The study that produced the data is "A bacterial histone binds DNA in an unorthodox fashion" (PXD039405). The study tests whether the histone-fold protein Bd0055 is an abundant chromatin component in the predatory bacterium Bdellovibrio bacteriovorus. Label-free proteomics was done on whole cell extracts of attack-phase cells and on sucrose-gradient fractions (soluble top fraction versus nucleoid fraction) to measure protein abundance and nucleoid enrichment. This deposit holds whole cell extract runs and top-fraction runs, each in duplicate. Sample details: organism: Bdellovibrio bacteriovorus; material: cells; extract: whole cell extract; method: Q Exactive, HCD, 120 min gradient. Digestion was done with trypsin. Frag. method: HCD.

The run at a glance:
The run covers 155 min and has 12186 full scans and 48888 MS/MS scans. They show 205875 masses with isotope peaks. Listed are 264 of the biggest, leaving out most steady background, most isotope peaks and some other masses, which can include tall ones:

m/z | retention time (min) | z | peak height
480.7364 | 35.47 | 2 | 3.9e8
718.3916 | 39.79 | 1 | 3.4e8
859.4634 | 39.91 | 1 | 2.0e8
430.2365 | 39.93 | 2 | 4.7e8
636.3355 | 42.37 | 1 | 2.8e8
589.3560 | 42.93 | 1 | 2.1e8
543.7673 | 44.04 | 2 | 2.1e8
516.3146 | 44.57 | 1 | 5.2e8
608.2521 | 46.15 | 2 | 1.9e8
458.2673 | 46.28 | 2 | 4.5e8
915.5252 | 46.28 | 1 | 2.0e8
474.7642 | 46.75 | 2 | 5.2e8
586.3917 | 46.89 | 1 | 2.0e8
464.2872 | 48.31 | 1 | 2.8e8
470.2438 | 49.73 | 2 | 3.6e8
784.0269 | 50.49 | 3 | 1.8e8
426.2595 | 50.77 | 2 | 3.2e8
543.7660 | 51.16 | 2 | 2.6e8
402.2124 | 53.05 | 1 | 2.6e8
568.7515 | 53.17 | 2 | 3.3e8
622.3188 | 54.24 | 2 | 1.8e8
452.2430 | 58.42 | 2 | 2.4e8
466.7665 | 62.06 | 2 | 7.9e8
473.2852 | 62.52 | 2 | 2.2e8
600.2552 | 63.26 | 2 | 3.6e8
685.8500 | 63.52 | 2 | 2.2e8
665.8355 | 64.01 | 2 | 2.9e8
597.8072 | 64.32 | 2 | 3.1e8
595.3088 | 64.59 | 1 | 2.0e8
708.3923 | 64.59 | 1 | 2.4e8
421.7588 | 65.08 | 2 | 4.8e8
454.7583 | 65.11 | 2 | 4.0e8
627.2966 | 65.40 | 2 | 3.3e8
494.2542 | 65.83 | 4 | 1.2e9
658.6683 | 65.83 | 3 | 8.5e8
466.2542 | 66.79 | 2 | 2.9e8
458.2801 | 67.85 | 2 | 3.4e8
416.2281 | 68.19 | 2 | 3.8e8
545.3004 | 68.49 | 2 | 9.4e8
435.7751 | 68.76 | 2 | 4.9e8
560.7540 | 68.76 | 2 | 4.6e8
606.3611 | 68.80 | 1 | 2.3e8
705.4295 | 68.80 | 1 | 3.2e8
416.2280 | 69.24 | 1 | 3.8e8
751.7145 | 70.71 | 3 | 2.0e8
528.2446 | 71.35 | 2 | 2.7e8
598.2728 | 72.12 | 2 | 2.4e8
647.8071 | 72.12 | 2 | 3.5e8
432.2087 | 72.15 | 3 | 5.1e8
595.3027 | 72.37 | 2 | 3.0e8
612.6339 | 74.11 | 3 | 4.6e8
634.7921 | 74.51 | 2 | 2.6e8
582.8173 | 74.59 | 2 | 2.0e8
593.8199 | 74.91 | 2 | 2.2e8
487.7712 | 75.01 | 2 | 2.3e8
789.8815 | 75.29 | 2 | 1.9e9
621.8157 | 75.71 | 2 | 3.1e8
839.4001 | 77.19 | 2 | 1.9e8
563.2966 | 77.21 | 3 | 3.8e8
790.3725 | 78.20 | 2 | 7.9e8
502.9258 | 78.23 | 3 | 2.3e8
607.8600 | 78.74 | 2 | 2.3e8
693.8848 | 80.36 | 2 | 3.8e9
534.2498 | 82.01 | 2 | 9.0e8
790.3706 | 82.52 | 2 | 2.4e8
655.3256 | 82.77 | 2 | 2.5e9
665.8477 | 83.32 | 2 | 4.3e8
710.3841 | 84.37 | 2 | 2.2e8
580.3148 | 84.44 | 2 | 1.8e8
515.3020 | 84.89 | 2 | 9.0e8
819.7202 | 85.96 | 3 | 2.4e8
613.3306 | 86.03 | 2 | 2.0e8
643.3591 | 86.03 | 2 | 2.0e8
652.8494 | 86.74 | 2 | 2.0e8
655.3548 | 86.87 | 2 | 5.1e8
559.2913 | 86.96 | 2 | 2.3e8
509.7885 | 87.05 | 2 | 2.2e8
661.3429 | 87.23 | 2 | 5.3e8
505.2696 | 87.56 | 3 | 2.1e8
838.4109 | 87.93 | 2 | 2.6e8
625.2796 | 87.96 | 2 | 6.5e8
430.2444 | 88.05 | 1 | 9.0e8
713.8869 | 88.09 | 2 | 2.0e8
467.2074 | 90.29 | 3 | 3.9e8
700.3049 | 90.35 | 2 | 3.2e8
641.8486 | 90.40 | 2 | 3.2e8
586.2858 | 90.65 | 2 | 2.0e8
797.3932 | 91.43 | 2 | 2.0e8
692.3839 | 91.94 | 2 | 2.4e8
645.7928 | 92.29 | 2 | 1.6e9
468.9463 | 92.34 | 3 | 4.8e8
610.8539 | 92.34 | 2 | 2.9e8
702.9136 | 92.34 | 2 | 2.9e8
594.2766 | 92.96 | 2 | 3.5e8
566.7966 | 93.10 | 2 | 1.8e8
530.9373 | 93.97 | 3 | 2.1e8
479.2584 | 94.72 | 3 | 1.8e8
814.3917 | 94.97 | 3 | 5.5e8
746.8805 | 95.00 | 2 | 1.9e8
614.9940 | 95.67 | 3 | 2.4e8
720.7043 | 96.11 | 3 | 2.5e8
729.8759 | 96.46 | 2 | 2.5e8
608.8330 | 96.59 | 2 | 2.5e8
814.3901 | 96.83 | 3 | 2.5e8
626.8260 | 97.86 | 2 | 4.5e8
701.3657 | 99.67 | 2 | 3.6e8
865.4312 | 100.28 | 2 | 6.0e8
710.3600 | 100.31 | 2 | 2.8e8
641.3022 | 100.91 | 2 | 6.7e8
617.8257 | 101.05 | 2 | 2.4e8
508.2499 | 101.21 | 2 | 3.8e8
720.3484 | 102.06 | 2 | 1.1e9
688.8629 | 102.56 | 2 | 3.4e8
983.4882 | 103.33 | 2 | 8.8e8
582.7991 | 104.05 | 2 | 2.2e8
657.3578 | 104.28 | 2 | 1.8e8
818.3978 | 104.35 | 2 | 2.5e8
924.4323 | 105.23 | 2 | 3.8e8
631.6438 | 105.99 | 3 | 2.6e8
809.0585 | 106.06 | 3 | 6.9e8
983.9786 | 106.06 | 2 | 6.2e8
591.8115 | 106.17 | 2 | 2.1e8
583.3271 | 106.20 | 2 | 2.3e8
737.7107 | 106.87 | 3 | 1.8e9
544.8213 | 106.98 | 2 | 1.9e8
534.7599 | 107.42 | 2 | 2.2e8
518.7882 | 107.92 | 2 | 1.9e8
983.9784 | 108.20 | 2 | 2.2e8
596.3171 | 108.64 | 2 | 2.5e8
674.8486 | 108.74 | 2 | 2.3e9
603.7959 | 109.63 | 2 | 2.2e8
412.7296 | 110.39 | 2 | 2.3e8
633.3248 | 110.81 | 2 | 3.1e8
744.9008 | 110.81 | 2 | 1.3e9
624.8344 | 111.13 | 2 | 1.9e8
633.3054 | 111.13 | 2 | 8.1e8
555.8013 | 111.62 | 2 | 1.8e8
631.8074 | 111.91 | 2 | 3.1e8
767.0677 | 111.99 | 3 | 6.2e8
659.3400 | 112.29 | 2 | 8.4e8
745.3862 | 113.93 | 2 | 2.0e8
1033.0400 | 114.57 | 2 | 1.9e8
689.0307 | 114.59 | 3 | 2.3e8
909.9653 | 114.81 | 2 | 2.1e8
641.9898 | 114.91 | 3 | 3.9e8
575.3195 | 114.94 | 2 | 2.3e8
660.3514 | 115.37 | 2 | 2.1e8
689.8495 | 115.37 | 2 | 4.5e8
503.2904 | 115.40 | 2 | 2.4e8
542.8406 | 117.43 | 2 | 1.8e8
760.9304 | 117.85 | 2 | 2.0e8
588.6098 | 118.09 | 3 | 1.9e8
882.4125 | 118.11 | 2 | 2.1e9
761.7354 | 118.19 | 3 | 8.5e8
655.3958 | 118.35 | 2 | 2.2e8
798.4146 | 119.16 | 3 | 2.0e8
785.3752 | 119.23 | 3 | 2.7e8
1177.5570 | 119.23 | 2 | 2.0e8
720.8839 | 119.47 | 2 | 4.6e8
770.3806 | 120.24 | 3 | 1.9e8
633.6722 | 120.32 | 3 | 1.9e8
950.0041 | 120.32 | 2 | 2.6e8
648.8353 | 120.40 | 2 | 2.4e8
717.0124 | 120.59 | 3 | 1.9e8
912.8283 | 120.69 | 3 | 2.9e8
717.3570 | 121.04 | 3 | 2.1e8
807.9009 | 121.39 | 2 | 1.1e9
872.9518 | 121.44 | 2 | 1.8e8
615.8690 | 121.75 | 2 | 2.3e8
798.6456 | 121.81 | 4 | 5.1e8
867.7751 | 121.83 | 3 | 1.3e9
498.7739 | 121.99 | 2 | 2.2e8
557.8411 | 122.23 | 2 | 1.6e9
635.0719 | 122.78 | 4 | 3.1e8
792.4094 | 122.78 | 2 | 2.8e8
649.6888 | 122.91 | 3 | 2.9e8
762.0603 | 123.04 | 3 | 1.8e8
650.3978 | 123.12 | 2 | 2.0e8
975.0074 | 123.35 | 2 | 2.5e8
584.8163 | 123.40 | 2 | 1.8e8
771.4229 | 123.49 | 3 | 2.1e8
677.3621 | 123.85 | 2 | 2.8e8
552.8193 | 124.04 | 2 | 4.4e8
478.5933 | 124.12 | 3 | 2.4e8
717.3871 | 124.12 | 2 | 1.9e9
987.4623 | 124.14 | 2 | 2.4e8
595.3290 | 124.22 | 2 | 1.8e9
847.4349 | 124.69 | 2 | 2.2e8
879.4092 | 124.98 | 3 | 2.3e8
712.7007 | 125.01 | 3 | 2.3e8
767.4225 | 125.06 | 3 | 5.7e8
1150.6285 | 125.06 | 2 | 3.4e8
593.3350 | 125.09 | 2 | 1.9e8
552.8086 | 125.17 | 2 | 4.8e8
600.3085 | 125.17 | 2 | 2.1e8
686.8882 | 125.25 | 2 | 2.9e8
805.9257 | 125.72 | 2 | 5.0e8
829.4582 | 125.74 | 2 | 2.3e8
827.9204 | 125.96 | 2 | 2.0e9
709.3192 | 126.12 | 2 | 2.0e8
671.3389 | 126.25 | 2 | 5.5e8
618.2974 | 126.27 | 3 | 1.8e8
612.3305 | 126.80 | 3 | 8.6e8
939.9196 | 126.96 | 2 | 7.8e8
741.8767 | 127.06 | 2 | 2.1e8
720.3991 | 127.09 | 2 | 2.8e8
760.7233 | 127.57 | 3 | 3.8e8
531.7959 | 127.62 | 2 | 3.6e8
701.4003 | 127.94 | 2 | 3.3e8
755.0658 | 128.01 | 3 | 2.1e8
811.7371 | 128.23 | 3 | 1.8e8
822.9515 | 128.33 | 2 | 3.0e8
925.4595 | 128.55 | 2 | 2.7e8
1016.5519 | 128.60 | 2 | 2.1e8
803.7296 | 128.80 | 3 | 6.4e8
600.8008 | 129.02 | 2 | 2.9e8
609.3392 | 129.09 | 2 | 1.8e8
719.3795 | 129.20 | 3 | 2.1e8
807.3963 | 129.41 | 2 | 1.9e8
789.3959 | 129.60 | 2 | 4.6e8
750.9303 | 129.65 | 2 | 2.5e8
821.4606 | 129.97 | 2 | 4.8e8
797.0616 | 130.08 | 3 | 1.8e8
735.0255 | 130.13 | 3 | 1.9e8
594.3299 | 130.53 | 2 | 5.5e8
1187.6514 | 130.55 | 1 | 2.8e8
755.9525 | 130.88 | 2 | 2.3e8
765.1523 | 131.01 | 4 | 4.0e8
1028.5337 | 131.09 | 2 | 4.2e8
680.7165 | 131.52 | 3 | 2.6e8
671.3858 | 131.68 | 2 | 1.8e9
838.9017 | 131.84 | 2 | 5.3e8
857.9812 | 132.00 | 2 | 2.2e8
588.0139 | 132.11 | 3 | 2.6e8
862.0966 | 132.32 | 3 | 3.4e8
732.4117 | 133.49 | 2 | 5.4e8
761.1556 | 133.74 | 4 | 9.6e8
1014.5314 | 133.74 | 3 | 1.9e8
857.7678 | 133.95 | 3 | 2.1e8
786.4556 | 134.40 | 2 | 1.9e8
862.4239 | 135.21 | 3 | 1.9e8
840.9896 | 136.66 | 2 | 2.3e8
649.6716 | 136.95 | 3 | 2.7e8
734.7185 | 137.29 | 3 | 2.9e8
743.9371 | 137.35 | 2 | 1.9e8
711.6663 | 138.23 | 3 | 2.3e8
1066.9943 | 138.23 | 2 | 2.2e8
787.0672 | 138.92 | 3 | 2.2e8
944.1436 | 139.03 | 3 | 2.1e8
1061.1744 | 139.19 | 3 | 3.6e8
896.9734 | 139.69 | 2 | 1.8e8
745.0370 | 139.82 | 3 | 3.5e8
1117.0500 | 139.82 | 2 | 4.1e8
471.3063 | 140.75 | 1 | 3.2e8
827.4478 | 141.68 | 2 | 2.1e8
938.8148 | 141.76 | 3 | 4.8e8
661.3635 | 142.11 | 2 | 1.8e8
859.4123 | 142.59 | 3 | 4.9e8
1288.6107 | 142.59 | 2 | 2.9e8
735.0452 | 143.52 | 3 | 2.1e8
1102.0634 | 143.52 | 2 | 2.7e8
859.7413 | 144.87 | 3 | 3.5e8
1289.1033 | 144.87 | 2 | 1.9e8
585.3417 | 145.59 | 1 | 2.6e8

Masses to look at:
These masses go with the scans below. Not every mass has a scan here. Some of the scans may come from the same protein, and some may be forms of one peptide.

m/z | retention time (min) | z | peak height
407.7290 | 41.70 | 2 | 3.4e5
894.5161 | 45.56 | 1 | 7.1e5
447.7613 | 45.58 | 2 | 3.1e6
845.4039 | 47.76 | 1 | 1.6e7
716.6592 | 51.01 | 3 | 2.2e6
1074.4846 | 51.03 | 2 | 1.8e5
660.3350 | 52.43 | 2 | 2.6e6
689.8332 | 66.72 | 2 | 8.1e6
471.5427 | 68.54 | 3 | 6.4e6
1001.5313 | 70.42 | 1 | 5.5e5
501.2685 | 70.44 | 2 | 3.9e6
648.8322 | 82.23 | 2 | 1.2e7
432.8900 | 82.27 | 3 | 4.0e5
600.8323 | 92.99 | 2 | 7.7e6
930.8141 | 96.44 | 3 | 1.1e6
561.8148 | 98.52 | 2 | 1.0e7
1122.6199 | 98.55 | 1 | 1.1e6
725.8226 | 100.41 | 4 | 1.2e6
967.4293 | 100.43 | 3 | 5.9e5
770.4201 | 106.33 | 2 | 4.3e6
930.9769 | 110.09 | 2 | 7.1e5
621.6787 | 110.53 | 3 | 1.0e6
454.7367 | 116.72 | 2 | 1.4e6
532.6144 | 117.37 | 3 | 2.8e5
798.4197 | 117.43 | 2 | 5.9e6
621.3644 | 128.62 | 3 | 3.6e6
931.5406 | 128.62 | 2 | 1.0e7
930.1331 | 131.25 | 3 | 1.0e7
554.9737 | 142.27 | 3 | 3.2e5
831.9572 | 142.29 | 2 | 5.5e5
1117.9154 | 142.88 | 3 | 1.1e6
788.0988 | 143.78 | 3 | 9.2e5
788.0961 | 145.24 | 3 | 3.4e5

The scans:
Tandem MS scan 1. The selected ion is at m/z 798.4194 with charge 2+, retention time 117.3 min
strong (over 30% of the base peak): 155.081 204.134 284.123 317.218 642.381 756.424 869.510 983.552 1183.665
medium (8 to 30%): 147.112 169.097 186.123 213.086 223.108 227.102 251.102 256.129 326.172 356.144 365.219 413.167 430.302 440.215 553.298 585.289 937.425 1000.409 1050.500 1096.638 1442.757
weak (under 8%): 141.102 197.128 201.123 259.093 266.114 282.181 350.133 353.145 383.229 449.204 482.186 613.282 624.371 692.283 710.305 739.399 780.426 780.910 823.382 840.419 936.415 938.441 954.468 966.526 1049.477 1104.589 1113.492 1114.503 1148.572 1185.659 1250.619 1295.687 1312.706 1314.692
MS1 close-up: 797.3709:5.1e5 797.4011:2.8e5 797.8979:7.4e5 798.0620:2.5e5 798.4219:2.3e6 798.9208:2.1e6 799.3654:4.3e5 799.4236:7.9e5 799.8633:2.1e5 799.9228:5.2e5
Peak assignments:
y1: 147.11
b2: 155.08
y2-H2O: 186.12
internal SL: 201.12
y2: 204.13
internal PD: 213.09
internal PE: 227.10
a3: 256.13
internal EE: 259.09
b3-H2O: 266.11
b3: 284.12
y3: 317.22
internal PDL: 326.17
internal PEE: 356.14
b4: 413.17
y4: 430.30
internal INPD: 440.22
b5-H2O: 482.19
a6: 585.29
b6: 613.28
y6-H2O: 624.37
y6: 642.38
b7-NH3: 710.31
y7-NH3: 739.40
y7: 756.42
b8-NH3: 823.38
y8: 869.51
b9-NH3: 937.43
y9-NH3: 966.53
y9: 983.55
y10: 1096.64
y11: 1183.67
y12-NH3: 1295.69
y12: 1312.71
Call: GPEESLNINPDLLGK
Assignment confidence: confident
Source protein: Flp pilus assembly protein TadA (TadA, Q6MRH3)

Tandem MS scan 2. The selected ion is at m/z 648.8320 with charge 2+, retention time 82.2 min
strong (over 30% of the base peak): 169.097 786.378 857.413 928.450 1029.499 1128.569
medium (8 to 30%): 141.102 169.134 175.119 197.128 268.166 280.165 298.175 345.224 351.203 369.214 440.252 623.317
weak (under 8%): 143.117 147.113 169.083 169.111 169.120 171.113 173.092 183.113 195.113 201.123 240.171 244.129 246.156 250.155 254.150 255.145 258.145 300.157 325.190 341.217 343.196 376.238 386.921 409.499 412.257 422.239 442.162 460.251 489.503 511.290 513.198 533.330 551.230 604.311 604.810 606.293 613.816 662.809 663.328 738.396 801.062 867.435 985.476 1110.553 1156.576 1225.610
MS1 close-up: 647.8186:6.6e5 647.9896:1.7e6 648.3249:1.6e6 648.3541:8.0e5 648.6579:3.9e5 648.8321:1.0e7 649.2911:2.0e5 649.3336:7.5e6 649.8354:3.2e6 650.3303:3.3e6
Peak assignments:
a2: 141.10
internal VA-CO: 143.12
b2: 169.10
internal PV-CO: 169.13
internal VA: 171.11
internal TA: 173.09
y1: 175.12
internal VT-H2O: 183.11
internal PV: 197.13
internal VT: 201.12
a3: 240.17
internal TAA: 244.13
y2: 246.16
b3-H2O: 250.16
b3: 268.17
internal PVT-H2O: 280.17
internal PVT: 298.18
a4: 341.22
internal VTAA: 343.20
y3: 345.22
b4-H2O: 351.20
b4: 369.21
a5: 412.26
b5-H2O: 422.24
b5: 440.25
internal YYD: 442.16
y4: 460.25
b6: 511.29
internal AYYD: 513.20
y11-H2O^2: 604.31
y11-H2O^2 M+1: 604.81
y5-NH3: 606.29
y5: 623.32
y6: 786.38
y7: 857.41
y8: 928.45
y9: 1029.50
y10-H2O: 1110.55
y10: 1128.57
y11: 1225.61
Call: APVTAAYYDVAR
Assignment confidence: confident
Source protein: Flp pilus assembly protein TadA (TadA, Q6MRH3)

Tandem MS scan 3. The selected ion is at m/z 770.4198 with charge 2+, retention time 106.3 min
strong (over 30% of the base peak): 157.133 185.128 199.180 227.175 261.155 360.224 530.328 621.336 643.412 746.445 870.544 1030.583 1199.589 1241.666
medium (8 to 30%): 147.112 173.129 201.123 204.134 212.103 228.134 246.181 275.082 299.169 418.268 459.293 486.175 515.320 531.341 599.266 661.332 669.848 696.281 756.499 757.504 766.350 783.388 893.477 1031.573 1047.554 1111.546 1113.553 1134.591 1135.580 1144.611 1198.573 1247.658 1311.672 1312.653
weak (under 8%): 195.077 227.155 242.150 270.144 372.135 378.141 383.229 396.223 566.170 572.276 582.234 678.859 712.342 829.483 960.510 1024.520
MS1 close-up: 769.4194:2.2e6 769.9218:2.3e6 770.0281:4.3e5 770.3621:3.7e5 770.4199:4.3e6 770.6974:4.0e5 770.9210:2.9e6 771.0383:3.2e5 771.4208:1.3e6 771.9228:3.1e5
Peak assignments:
y1: 147.11
a2: 157.13
b2: 185.13
internal LI-CO: 199.18
y2: 204.13
internal NP: 212.10
internal LI: 227.18
internal IN: 228.13
y3: 261.16
internal NC(cam): 275.08
b3: 299.17
y4: 360.22
internal PNC(cam): 372.14
b4: 396.22
y5: 459.29
internal NPNC(cam): 486.18
y6: 530.33
y12^2: 621.34
y7: 643.41
y13-NH3^2: 669.85
internal PNC(cam)NLI: 712.34
y8: 756.50
y9: 870.54
y11: 1144.61
y12: 1241.67
Call: AINPNC(cam)NLIAVVGGK
Assignment confidence: confident
Source protein: Flp pilus assembly protein TadA (TadA, Q6MRH3)

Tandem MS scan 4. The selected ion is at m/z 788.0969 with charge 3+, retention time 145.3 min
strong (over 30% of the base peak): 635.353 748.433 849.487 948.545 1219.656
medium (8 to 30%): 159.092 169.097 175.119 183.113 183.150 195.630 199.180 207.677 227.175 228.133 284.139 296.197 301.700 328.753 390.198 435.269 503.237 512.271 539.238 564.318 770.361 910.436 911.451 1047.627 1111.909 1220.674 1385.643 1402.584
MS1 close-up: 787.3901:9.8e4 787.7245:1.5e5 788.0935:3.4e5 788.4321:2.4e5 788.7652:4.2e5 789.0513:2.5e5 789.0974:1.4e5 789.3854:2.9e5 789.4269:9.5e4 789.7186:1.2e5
Peak assignments:
y1: 175.12
a2: 199.18
b2: 227.18
internal VAG: 228.13
b3-H2O: 296.20
internal EIF: 390.20
y3: 435.27
y4: 564.32
y5: 635.35
y6: 748.43
y7: 849.49
y8: 948.55
y9: 1047.63
y11: 1219.66
Call: ILSITEVAGMQGDVVTLAEIFR
Assignment confidence: fairly confident
Source protein: Flp pilus assembly protein TadA (TadA, Q6MRH3)

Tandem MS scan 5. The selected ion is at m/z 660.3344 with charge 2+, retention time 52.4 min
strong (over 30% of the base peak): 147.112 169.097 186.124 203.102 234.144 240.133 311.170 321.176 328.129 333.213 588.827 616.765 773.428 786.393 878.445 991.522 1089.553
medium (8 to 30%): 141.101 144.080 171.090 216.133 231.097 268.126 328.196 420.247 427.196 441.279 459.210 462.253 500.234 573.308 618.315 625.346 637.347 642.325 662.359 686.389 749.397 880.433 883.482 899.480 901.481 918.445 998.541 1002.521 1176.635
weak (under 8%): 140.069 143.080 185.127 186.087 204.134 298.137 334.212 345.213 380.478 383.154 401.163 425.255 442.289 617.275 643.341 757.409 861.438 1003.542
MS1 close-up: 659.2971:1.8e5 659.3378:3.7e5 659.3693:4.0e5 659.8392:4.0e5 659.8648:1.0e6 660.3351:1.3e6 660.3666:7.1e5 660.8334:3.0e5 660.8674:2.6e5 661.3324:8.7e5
Peak assignments:
a2: 203.10
b2: 231.10
y3-NH3: 328.20
b4-H2O: 401.16
y5: 573.31
y6: 686.39
y7: 773.43
y8-H2O: 883.48
y8: 901.48
y9: 1002.52
y10: 1089.55
Call: TESTQSLNNGLR
Assignment confidence: fairly confident
Source protein: Solute-binding protein family 3/N-terminal domain-containing protein (Bd0689, Q6MPZ9)

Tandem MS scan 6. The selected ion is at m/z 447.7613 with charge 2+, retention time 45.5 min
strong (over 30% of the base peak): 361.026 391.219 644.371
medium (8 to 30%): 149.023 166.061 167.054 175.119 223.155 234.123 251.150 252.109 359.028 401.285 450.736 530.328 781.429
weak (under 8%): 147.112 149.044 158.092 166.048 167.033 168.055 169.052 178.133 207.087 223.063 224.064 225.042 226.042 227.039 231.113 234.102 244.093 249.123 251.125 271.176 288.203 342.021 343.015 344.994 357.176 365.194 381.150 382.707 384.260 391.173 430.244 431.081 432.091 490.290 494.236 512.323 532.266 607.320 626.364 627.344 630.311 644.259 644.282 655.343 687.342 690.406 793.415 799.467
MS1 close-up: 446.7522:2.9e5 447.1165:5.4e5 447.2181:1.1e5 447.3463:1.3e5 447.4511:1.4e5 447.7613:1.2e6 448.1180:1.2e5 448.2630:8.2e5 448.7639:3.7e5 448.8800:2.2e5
Peak assignments:
y1-NH3: 158.09
y1: 175.12
a2: 223.16
internal NE: 244.09
b2: 251.15
internal HN: 252.11
y2-NH3: 271.18
y2: 288.20
internal NEL: 357.18
b3: 365.19
internal HNE: 381.15
y6-NH3^2: 382.71
y3-NH3: 384.26
y6^2: 391.22
y3: 401.29
b4: 494.24
y4-H2O: 512.32
y4: 530.33
b5: 607.32
y5-H2O: 626.36
y5-NH3: 627.34
y5: 644.37
y6: 781.43
Call: IHNELIR
Assignment confidence: confident
Source protein: Flp pilus assembly protein TadA (TadA, Q6MRH3)

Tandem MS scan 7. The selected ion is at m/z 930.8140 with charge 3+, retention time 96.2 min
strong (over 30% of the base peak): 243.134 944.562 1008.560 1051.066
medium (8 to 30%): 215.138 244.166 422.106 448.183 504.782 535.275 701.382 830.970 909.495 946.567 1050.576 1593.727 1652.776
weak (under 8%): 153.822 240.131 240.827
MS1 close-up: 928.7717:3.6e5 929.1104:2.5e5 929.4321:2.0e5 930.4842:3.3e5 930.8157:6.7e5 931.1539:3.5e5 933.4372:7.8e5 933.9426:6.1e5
Peak assignments:
a2: 215.14
b2: 243.13
y2: 244.17
internal FAND: 448.18
y10^2: 504.78
y20^2: 909.50
y10-CH4SO: 944.56
y10: 1008.56
y23^2: 1050.58
Call: EIFANDPNAGTPAAAAAAKPPIPAAM(ox)APK with an M+1 precursor
Assignment confidence: tentative
Other possibilities: EIFANDPN(deam)AGTPAAAAAAKPPIPAAM(ox)APK - doubtful
Source protein: Flp pilus assembly protein TadA (TadA, Q6MRH3), if the peptide is right

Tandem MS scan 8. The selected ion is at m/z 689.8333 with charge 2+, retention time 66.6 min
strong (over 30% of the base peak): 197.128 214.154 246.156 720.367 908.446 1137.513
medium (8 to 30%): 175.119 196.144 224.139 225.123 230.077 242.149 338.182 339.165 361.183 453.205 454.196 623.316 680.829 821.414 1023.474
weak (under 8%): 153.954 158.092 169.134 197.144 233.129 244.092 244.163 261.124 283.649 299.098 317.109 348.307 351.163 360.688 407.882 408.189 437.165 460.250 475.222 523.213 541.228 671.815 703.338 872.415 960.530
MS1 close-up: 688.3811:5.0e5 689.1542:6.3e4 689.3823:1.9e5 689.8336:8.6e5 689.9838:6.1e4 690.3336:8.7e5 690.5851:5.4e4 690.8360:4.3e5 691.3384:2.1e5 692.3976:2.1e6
Peak assignments:
y1-NH3: 158.09
y1: 175.12
a2: 214.15
b2-H2O: 224.14
b2-NH3: 225.12
internal ND: 230.08
internal PY-CO: 233.13
b2: 242.15
y2: 246.16
internal PY: 261.12
internal NDS-H2O: 299.10
internal NDS: 317.11
b3-H2O: 338.18
b3-NH3: 339.17
y6^2: 360.69
y3: 361.18
b4-H2O: 453.21
b4-NH3: 454.20
y4: 460.25
internal PYVD: 475.22
b5-NH3: 541.23
y5: 623.32
precursor-H2O^2: 680.83
y6-NH3: 703.34
y6: 720.37
y7: 821.41
y8: 908.45
y9: 1023.47
y10: 1137.51
Call: QINDSTPYVDAR
Assignment confidence: confident
Source protein: Flp pilus assembly protein TadA (TadA, Q6MRH3)

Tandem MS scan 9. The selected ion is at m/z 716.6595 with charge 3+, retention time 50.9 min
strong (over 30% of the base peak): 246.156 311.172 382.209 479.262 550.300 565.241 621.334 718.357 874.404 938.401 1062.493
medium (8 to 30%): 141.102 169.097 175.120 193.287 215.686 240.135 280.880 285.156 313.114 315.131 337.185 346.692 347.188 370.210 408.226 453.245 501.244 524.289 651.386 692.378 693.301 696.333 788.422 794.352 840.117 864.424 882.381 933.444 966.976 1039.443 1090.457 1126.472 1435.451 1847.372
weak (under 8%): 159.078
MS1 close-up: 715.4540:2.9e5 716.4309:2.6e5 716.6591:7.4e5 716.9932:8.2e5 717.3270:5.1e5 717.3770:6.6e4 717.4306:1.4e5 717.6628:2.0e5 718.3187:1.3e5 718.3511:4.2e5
Peak assignments:
a2: 141.10
internal SA: 159.08
b2: 169.10
y1: 175.12
internal APA: 240.14
y2: 246.16
internal AAAA: 285.16
internal APAA: 311.17
internal AAGD: 315.13
b4: 337.19
internal PAAAA: 382.21
b5: 408.23
internal PAAAAA: 453.25
b6: 479.26
y5-CH4SO: 501.24
b7: 550.30
y5: 565.24
b8: 621.33
b9: 692.38
y6: 693.30
y7: 794.35
b11: 864.42
y9-CH4SO: 874.40
b12-H2O: 933.44
y9: 938.40
y10: 1039.44
y11: 1126.47
Call: PAPAAAAAAGDSASTGSTQGM(ox)DAR
Assignment confidence: confident
Source protein: Flp pilus assembly protein TadA (TadA, Q6MRH3)

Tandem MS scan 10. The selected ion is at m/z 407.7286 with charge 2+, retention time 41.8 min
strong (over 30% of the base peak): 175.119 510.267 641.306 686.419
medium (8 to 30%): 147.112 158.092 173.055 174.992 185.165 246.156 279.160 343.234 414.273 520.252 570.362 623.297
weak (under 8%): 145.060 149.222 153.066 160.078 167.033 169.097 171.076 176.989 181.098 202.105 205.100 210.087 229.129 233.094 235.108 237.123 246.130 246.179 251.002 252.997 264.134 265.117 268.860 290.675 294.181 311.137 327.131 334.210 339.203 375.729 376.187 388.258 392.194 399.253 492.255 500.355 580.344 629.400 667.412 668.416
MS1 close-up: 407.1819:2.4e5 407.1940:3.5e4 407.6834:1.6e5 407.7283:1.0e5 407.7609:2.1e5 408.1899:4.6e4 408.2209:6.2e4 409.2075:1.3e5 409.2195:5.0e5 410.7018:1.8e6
Peak assignments:
y1: 147.11
b2-CH4SO: 181.10
y2: 246.18
y7^2: 334.21
y3: 343.23
precursor-CH4SO^2: 375.73
y4: 414.27
y6: 570.36
y7: 667.41
Call: M(ox)PGVAPVK
Assignment confidence: fairly confident
Source protein: Flp pilus assembly protein TadA (TadA, Q6MRH3)

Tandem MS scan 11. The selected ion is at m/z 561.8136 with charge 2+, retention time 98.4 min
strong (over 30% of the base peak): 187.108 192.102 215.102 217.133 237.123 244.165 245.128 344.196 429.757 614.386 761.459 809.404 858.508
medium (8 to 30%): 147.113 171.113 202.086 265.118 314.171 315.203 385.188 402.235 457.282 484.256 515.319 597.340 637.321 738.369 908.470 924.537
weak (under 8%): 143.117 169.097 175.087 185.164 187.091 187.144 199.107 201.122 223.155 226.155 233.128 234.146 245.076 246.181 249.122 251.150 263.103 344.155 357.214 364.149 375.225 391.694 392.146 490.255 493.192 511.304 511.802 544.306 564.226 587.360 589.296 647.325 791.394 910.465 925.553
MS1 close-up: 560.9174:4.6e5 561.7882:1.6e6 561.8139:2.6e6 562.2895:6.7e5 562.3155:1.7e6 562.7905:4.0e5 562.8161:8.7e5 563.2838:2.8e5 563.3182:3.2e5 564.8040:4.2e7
Peak assignments:
y1: 147.11
y2-H2O: 226.16
a2: 237.12
y2: 244.17
b2: 265.12
y3: 315.20
internal PFV: 344.20
y4: 402.24
y8^2: 429.76
internal PFVI: 457.28
y5: 515.32
y6: 614.39
y7: 761.46
y8: 858.51
Call: YTPFVISAPK
Assignment confidence: confident
Source protein: Flp pilus assembly protein TadA (TadA, Q6MRH3)
Looks chimeric with: DVVATFDEVK/2 at m/z 561.79, with b2 215.10, y2 246.18, b3 314.17, y3 375.23, y5 637.32, y6 738.37, y7 809.40, y8 908.47

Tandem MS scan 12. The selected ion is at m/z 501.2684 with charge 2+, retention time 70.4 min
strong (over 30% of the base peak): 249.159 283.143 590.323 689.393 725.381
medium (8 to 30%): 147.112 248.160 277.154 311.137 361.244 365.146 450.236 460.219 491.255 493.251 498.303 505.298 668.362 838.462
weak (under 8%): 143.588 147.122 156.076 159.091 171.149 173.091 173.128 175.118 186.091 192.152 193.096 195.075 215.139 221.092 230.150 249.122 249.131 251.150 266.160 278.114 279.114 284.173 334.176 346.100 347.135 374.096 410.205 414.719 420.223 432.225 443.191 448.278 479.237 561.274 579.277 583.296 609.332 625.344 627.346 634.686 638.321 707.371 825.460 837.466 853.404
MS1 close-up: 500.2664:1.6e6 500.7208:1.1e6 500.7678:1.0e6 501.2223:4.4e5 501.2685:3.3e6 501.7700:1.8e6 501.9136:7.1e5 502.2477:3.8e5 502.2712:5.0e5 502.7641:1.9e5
Peak assignments:
y1: 147.11
internal GY-CO: 193.10
internal IT: 215.14
internal GY: 221.09
y2-H2O: 230.15
y2: 248.16
a2: 249.16
b2: 277.15
internal GYG: 278.11
b3: 334.18
y3: 361.24
internal GYGS: 365.15
y4: 448.28
y5: 505.30
y6: 668.36
y7-H2O: 707.37
y7: 725.38
y8: 838.46
Call: YIGYGSITK
Assignment confidence: confident
Source protein: Flp pilus assembly protein TadA (TadA, Q6MRH3)

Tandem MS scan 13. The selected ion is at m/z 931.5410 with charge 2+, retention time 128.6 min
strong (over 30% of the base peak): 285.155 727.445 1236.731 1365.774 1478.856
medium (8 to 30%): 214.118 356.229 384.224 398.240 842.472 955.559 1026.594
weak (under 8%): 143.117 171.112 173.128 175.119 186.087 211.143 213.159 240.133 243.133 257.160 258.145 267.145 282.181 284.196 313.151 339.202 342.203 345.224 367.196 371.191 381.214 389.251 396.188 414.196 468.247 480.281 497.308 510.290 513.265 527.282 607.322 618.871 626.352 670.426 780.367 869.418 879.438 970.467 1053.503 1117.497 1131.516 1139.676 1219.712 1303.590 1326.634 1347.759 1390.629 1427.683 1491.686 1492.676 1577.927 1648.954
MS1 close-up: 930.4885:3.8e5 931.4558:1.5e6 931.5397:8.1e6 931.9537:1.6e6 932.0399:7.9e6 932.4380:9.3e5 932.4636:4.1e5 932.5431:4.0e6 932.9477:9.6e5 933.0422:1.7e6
Peak assignments:
internal AV-CO: 143.12
internal AV: 171.11
y1: 175.12
internal NA: 186.09
internal PL: 211.14
internal VI: 213.16
b2: 214.12
internal IE: 243.13
a3: 257.16
b3-H2O: 267.15
internal PLA: 282.18
internal AVI: 284.20
b3: 285.16
internal GPAL: 339.20
internal VIE: 342.20
a4: 356.23
b4-NH3: 367.20
b4: 384.22
y3: 389.25
internal NAVI: 398.24
b5-NH3: 480.28
b5: 497.31
internal PLAID: 510.29
y12^2: 618.87
b6: 626.35
y6: 670.43
y7: 727.45
y8: 842.47
y9: 955.56
y10: 1026.59
y11: 1139.68
y12-NH3: 1219.71
y12: 1236.73
y13-H2O: 1347.76
y13: 1365.77
y14: 1478.86
y15: 1577.93
y16: 1648.95
Call: VNAVIEPLAIDGPALTIR
Assignment confidence: confident
Source protein: Flp pilus assembly protein TadA (TadA, Q6MRH3)

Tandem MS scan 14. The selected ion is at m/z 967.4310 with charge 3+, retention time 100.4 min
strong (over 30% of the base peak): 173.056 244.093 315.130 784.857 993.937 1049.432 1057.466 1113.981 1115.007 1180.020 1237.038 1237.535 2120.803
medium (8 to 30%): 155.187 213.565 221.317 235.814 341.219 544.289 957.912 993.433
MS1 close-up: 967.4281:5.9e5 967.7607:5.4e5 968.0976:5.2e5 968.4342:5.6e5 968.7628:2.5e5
Peak assignments:
b2: 173.06
b3: 244.09
b4: 315.13
y5: 544.29
y18^2: 957.91
y19^2: 993.43
y19^2 M+1: 993.94
y20^2: 1057.47
y23^2: 1237.04
y23^2 M+1: 1237.54
Call: DGAALDMLQAMNTGHDGSMTTTHANSPR
Assignment confidence: fairly confident
Source protein: Flp pilus assembly protein TadA (TadA, Q6MRH3)

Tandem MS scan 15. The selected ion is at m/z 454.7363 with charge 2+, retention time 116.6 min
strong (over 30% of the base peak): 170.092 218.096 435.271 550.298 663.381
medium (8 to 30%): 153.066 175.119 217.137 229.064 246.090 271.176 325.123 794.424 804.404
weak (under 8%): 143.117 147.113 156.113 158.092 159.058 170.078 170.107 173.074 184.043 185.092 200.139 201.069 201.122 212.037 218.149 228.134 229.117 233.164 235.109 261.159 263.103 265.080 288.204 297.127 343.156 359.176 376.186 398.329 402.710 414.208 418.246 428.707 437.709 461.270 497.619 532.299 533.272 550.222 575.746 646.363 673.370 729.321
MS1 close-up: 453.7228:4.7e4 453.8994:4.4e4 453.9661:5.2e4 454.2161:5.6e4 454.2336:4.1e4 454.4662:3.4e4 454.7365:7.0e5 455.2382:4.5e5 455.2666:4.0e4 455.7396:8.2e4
Peak assignments:
y1-NH3: 158.09
y1: 175.12
internal ID-CO: 201.12
a2: 218.10
b2-NH3: 229.06
internal ID: 229.12
internal FL-CO: 233.16
internal DF-CO: 235.11
b2: 246.09
internal FL: 261.16
internal DF: 263.10
y2-NH3: 271.18
y2: 288.20
b3: 359.18
internal IDF: 376.19
y3-NH3: 418.25
y3: 435.27
y4-NH3: 533.27
y4: 550.30
y5: 663.38
y6: 794.42
Call: NMIDFLR
Assignment confidence: confident
Source protein: Flp pilus assembly protein TadA (TadA, Q6MRH3)

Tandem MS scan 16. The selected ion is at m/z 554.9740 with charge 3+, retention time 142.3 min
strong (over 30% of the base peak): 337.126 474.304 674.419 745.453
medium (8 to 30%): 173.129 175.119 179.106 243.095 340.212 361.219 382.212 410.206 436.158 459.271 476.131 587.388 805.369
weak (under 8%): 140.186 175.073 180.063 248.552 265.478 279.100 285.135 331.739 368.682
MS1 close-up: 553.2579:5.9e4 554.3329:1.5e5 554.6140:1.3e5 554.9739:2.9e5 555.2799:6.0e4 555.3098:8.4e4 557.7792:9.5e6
Peak assignments:
y1: 175.12
y3: 361.22
b4-H2O: 410.21
y4: 474.30
y5: 587.39
y6: 674.42
y7: 745.45
b7: 805.37
Call: EQGLVYDLASLLSVR
Assignment confidence: confident
Source protein: Solute-binding protein family 3/N-terminal domain-containing protein (Bd0689, Q6MPZ9)

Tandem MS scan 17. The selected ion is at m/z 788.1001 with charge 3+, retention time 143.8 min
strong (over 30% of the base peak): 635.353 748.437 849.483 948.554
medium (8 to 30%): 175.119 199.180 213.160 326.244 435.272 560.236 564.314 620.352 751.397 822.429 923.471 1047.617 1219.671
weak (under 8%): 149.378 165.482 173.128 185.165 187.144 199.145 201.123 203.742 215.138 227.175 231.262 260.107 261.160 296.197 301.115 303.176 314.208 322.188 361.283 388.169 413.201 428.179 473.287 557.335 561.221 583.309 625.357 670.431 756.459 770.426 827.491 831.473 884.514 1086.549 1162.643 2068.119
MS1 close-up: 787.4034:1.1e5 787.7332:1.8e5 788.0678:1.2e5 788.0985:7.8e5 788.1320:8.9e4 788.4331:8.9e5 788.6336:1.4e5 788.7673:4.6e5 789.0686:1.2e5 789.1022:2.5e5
The same precursor as scan 4. Recurring here: scan 4's y3, y4, y5, y6, y7, y8, y9 and y11.
Peak assignments:
internal LS-CO: 173.13
y1: 175.12
internal IT-CO: 187.14
internal VV: 199.15
a2: 199.18
internal LS: 201.12
internal IT: 215.14
b2: 227.18
internal MQ: 260.11
internal IF: 261.16
b3-H2O: 296.20
internal QGD: 301.12
b3: 314.21
y2: 322.19
y3: 435.27
y4: 564.31
y5: 635.35
y6: 748.44
b7: 756.46
b8: 827.49
y7-H2O: 831.47
y7: 849.48
b9: 884.51
y8: 948.55
y9: 1047.62
y10: 1162.64
y11: 1219.67
Call: ILSITEVAGMQGDVVTLAEIFR
Assignment confidence: fairly confident
Source protein: Flp pilus assembly protein TadA (TadA, Q6MRH3)

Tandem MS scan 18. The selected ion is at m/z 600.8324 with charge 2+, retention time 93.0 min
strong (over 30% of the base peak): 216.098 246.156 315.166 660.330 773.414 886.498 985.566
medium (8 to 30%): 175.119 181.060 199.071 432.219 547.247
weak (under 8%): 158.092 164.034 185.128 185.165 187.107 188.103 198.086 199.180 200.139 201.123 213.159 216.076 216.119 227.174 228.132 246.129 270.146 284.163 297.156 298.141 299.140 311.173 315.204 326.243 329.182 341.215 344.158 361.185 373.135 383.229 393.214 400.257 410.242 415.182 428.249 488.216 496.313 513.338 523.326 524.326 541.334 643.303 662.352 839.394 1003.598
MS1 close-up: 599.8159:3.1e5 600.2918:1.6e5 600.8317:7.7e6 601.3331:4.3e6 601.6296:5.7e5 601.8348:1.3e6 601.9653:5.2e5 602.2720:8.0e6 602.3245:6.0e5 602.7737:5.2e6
Peak assignments:
y1-NH3: 158.09
y1: 175.12
internal VL-CO: 185.17
a2: 188.10
b2-H2O: 198.09
b2-NH3: 199.07
internal LL-CO: 199.18
internal QV-CO: 200.14
internal VL: 213.16
b2: 216.10
internal LL: 227.17
internal QV: 228.13
y2: 246.16
b3-H2O: 297.16
b3-NH3: 298.14
b3: 315.17
internal VLL: 326.24
internal QVL: 341.22
y3-NH3: 344.16
y3: 361.19
internal DADA: 373.14
a4: 400.26
b4-H2O: 410.24
internal IDAD: 415.18
b4: 428.25
y4: 432.22
a5: 513.34
b5-H2O: 523.33
b5: 541.33
y5: 547.25
y6-NH3: 643.30
y6: 660.33
y7: 773.41
y8: 886.50
y9: 985.57
Call: SQVLLIDADAR
Assignment confidence: confident
Source protein: Flp pilus assembly protein TadA (TadA, Q6MRH3)

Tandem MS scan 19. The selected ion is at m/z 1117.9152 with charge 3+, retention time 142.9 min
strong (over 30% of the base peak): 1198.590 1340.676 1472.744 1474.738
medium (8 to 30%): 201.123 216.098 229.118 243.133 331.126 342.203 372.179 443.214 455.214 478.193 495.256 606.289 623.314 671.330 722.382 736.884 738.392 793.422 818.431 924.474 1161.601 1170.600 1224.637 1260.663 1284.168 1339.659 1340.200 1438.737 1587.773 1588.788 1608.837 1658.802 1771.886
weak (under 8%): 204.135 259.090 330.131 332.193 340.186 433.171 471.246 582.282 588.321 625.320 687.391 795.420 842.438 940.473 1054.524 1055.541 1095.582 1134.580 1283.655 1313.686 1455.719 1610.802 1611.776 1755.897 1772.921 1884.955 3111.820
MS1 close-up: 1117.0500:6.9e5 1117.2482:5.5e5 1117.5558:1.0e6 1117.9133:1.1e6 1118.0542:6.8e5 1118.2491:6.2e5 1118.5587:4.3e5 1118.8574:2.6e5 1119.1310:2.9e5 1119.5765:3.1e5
Peak assignments:
a2: 201.12
b2: 229.12
internal EEA: 330.13
internal PLE: 340.19
b3: 342.20
internal LEEA: 443.21
internal PLED: 455.21
b4: 471.25
b5-H2O: 582.28
y5: 588.32
b6: 671.33
y6: 687.39
y13^2: 736.88
y7: 818.43
y10: 1161.60
y22^2: 1198.59
y11: 1260.66
y24^2: 1283.66
y24^2 M+1: 1284.17
y25^2: 1340.20
y13-NH3: 1455.72
y13: 1472.74
y14: 1587.77
y14 M+1: 1588.79
y15: 1658.80
y16: 1771.89
y17: 1884.96
Call: EVLEEALGLGPLEDLLADPDVTEIMVNGNKR with an M+2 precursor
Assignment confidence: confident
Source protein: Flp pilus assembly protein TadA (TadA, Q6MRH3)

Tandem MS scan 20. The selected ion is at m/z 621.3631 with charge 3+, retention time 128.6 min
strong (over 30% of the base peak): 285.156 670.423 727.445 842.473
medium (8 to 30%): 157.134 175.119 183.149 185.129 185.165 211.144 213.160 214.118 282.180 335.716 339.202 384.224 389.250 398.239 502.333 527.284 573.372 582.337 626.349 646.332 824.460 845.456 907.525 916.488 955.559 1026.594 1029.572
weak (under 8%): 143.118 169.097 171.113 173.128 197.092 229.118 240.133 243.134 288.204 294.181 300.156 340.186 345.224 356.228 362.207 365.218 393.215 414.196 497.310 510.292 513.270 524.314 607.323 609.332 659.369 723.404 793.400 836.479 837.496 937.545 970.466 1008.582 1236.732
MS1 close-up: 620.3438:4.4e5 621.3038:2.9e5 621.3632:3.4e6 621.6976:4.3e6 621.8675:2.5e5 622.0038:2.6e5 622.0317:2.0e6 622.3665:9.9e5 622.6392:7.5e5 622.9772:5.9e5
The same neutral mass as scan 13, at another charge and at about the same time. Shared peaks include that scan's y1, y3, y6, y7, y8, y9, y10 and y12.
Peak assignments:
internal AV-CO: 143.12
internal LA-CO: 157.13
internal PA: 169.10
internal AV: 171.11
y1: 175.12
internal PL-CO: 183.15
internal LA: 185.13
b2-NH3: 197.09
internal PL: 211.14
b2: 214.12
internal ID: 229.12
internal IE: 243.13
internal PLA: 282.18
b3: 285.16
y2: 288.20
internal AID: 300.16
y6^2: 335.72
internal GPAL: 339.20
internal IEP: 340.19
a4: 356.23
b4: 384.22
y3: 389.25
internal NAVI: 398.24
b5: 497.31
y4: 502.33
internal PLAID: 510.29
y5: 573.37
b6: 626.35
y6: 670.42
b7: 723.40
y7: 727.45
y8-H2O: 824.46
y8: 842.47
b9: 907.53
y9-H2O: 937.55
y9: 955.56
y10-H2O: 1008.58
y10: 1026.59
y12: 1236.73
Call: VNAVIEPLAIDGPALTIR
Assignment confidence: confident
Source protein: Flp pilus assembly protein TadA (TadA, Q6MRH3)
Looks chimeric with: VILAWEIIER/2 at m/z 621.37, with b2 213.16, y5 659.37, y6 845.46, y7 916.49, y8 1029.57

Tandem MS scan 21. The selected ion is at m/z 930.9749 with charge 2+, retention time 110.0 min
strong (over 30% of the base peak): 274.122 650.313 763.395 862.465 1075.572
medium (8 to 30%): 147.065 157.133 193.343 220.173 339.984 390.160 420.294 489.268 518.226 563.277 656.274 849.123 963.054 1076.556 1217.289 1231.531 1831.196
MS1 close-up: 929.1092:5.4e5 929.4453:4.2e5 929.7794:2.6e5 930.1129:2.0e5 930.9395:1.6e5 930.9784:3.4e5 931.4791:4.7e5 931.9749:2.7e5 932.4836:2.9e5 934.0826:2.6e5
Peak assignments:
b2: 274.12
y7: 563.28
y8: 650.31
b6-NH3: 656.27
y9: 763.40
y10: 862.47
y12: 1075.57
Call: IC(cam)VENGLNVVISGGTGSGK
Assignment confidence: fairly confident
Source protein: Flp pilus assembly protein TadA (TadA, Q6MRH3)

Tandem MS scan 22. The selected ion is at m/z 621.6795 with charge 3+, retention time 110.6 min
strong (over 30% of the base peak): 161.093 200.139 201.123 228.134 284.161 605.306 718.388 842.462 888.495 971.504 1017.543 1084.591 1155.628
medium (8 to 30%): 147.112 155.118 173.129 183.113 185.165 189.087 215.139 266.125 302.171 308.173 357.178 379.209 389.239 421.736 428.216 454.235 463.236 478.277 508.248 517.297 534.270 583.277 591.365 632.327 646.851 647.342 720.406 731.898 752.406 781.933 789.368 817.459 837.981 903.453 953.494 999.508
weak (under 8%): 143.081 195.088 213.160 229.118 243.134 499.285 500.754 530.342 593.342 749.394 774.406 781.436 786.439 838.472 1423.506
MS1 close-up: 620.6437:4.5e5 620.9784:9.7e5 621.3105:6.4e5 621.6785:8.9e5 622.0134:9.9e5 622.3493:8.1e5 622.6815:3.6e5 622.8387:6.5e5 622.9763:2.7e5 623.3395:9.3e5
Peak assignments:
y1: 147.11
a2: 161.09
b2: 189.09
internal GHA: 266.13
b3-H2O: 284.16
b3: 302.17
internal LGH: 308.17
internal LDQ: 357.18
internal LGHA: 379.21
y3: 389.24
y7^2: 421.74
y4-H2O: 499.29
y4: 517.30
y5: 632.33
y11^2: 646.85
y13^2: 731.90
y14^2: 781.44
y15^2: 837.98
y7: 842.46
y8-H2O: 953.49
y8: 971.50
y9: 1084.59
y10: 1155.63
Call: TSIVLGHAIEPLDQLEK
Assignment confidence: confident
Source protein: Solute-binding protein family 3/N-terminal domain-containing protein (Bd0689, Q6MPZ9)

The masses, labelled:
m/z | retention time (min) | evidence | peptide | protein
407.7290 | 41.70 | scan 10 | M(ox)PGVAPVK | TadA
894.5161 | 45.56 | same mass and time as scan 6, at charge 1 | IHNELIR | TadA
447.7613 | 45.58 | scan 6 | IHNELIR | TadA
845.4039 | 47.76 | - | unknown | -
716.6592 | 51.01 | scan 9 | PAPAAAAAAGDSASTGSTQGM(ox)DAR | TadA
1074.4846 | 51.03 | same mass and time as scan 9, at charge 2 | PAPAAAAAAGDSASTGSTQGM(ox)DAR | TadA
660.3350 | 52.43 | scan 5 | TESTQSLNNGLR | Solute-binding protein family 3/N-terminal domain-containing protein (Q6MPZ9)
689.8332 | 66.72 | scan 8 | QINDSTPYVDAR | TadA
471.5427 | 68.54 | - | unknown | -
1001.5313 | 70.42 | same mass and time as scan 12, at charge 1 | YIGYGSITK | TadA
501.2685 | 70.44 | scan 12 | YIGYGSITK | TadA
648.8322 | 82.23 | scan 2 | APVTAAYYDVAR | TadA
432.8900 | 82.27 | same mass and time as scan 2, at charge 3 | APVTAAYYDVAR | TadA
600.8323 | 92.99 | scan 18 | SQVLLIDADAR | TadA
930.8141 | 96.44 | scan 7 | EIFANDPNAGTPAAAAAAKPPIPAAM(ox)APK with an M+1 precursor (uncertain) | TadA, if the peptide is right
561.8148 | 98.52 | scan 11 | YTPFVISAPK | TadA
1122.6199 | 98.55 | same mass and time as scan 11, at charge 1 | YTPFVISAPK | TadA
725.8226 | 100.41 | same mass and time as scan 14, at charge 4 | DGAALDMLQAMNTGHDGSMTTTHANSPR | TadA
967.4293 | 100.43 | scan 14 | DGAALDMLQAMNTGHDGSMTTTHANSPR | TadA
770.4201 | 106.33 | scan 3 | AINPNC(cam)NLIAVVGGK | TadA
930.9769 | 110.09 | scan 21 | IC(cam)VENGLNVVISGGTGSGK | TadA
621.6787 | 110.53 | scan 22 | TSIVLGHAIEPLDQLEK | Solute-binding protein family 3/N-terminal domain-containing protein (Q6MPZ9)
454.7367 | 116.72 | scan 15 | NMIDFLR | TadA
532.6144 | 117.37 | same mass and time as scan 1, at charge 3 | GPEESLNINPDLLGK | TadA
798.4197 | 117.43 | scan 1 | GPEESLNINPDLLGK | TadA
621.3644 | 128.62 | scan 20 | VNAVIEPLAIDGPALTIR | TadA
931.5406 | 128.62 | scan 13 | VNAVIEPLAIDGPALTIR | TadA
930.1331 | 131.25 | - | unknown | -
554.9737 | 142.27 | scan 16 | EQGLVYDLASLLSVR | Solute-binding protein family 3/N-terminal domain-containing protein (Q6MPZ9)
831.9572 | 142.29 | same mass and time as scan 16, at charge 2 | EQGLVYDLASLLSVR | Solute-binding protein family 3/N-terminal domain-containing protein (Q6MPZ9)
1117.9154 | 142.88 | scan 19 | EVLEEALGLGPLEDLLADPDVTEIMVNGNKR with an M+2 precursor | TadA
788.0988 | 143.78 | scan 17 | ILSITEVAGMQGDVVTLAEIFR | TadA
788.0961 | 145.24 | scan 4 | ILSITEVAGMQGDVVTLAEIFR | TadA

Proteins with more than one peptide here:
- Scans 1, 2, 3, 4, 6, 8, 9, 10, 11, 12, 13, 14, 15, 17, 18, 19, 20 and 21: 16 peptides of Flp pilus assembly protein TadA (TadA, Q6MRH3). These scans cover residues 2-16, 38-48, 99-113, 221-242, 260-283, 290-296, 347-377, 413-424, 431-448, 460-494, 567-594, 640-661 and 729-736 of its 739 residues. Scan 7 may belong here too.
- Scans 5, 16 and 22: 3 peptides of Solute-binding protein family 3/N-terminal domain-containing protein (Bd0689, Q6MPZ9). These scans cover residues 55-69, 148-164 and 170-181 of its 274 residues.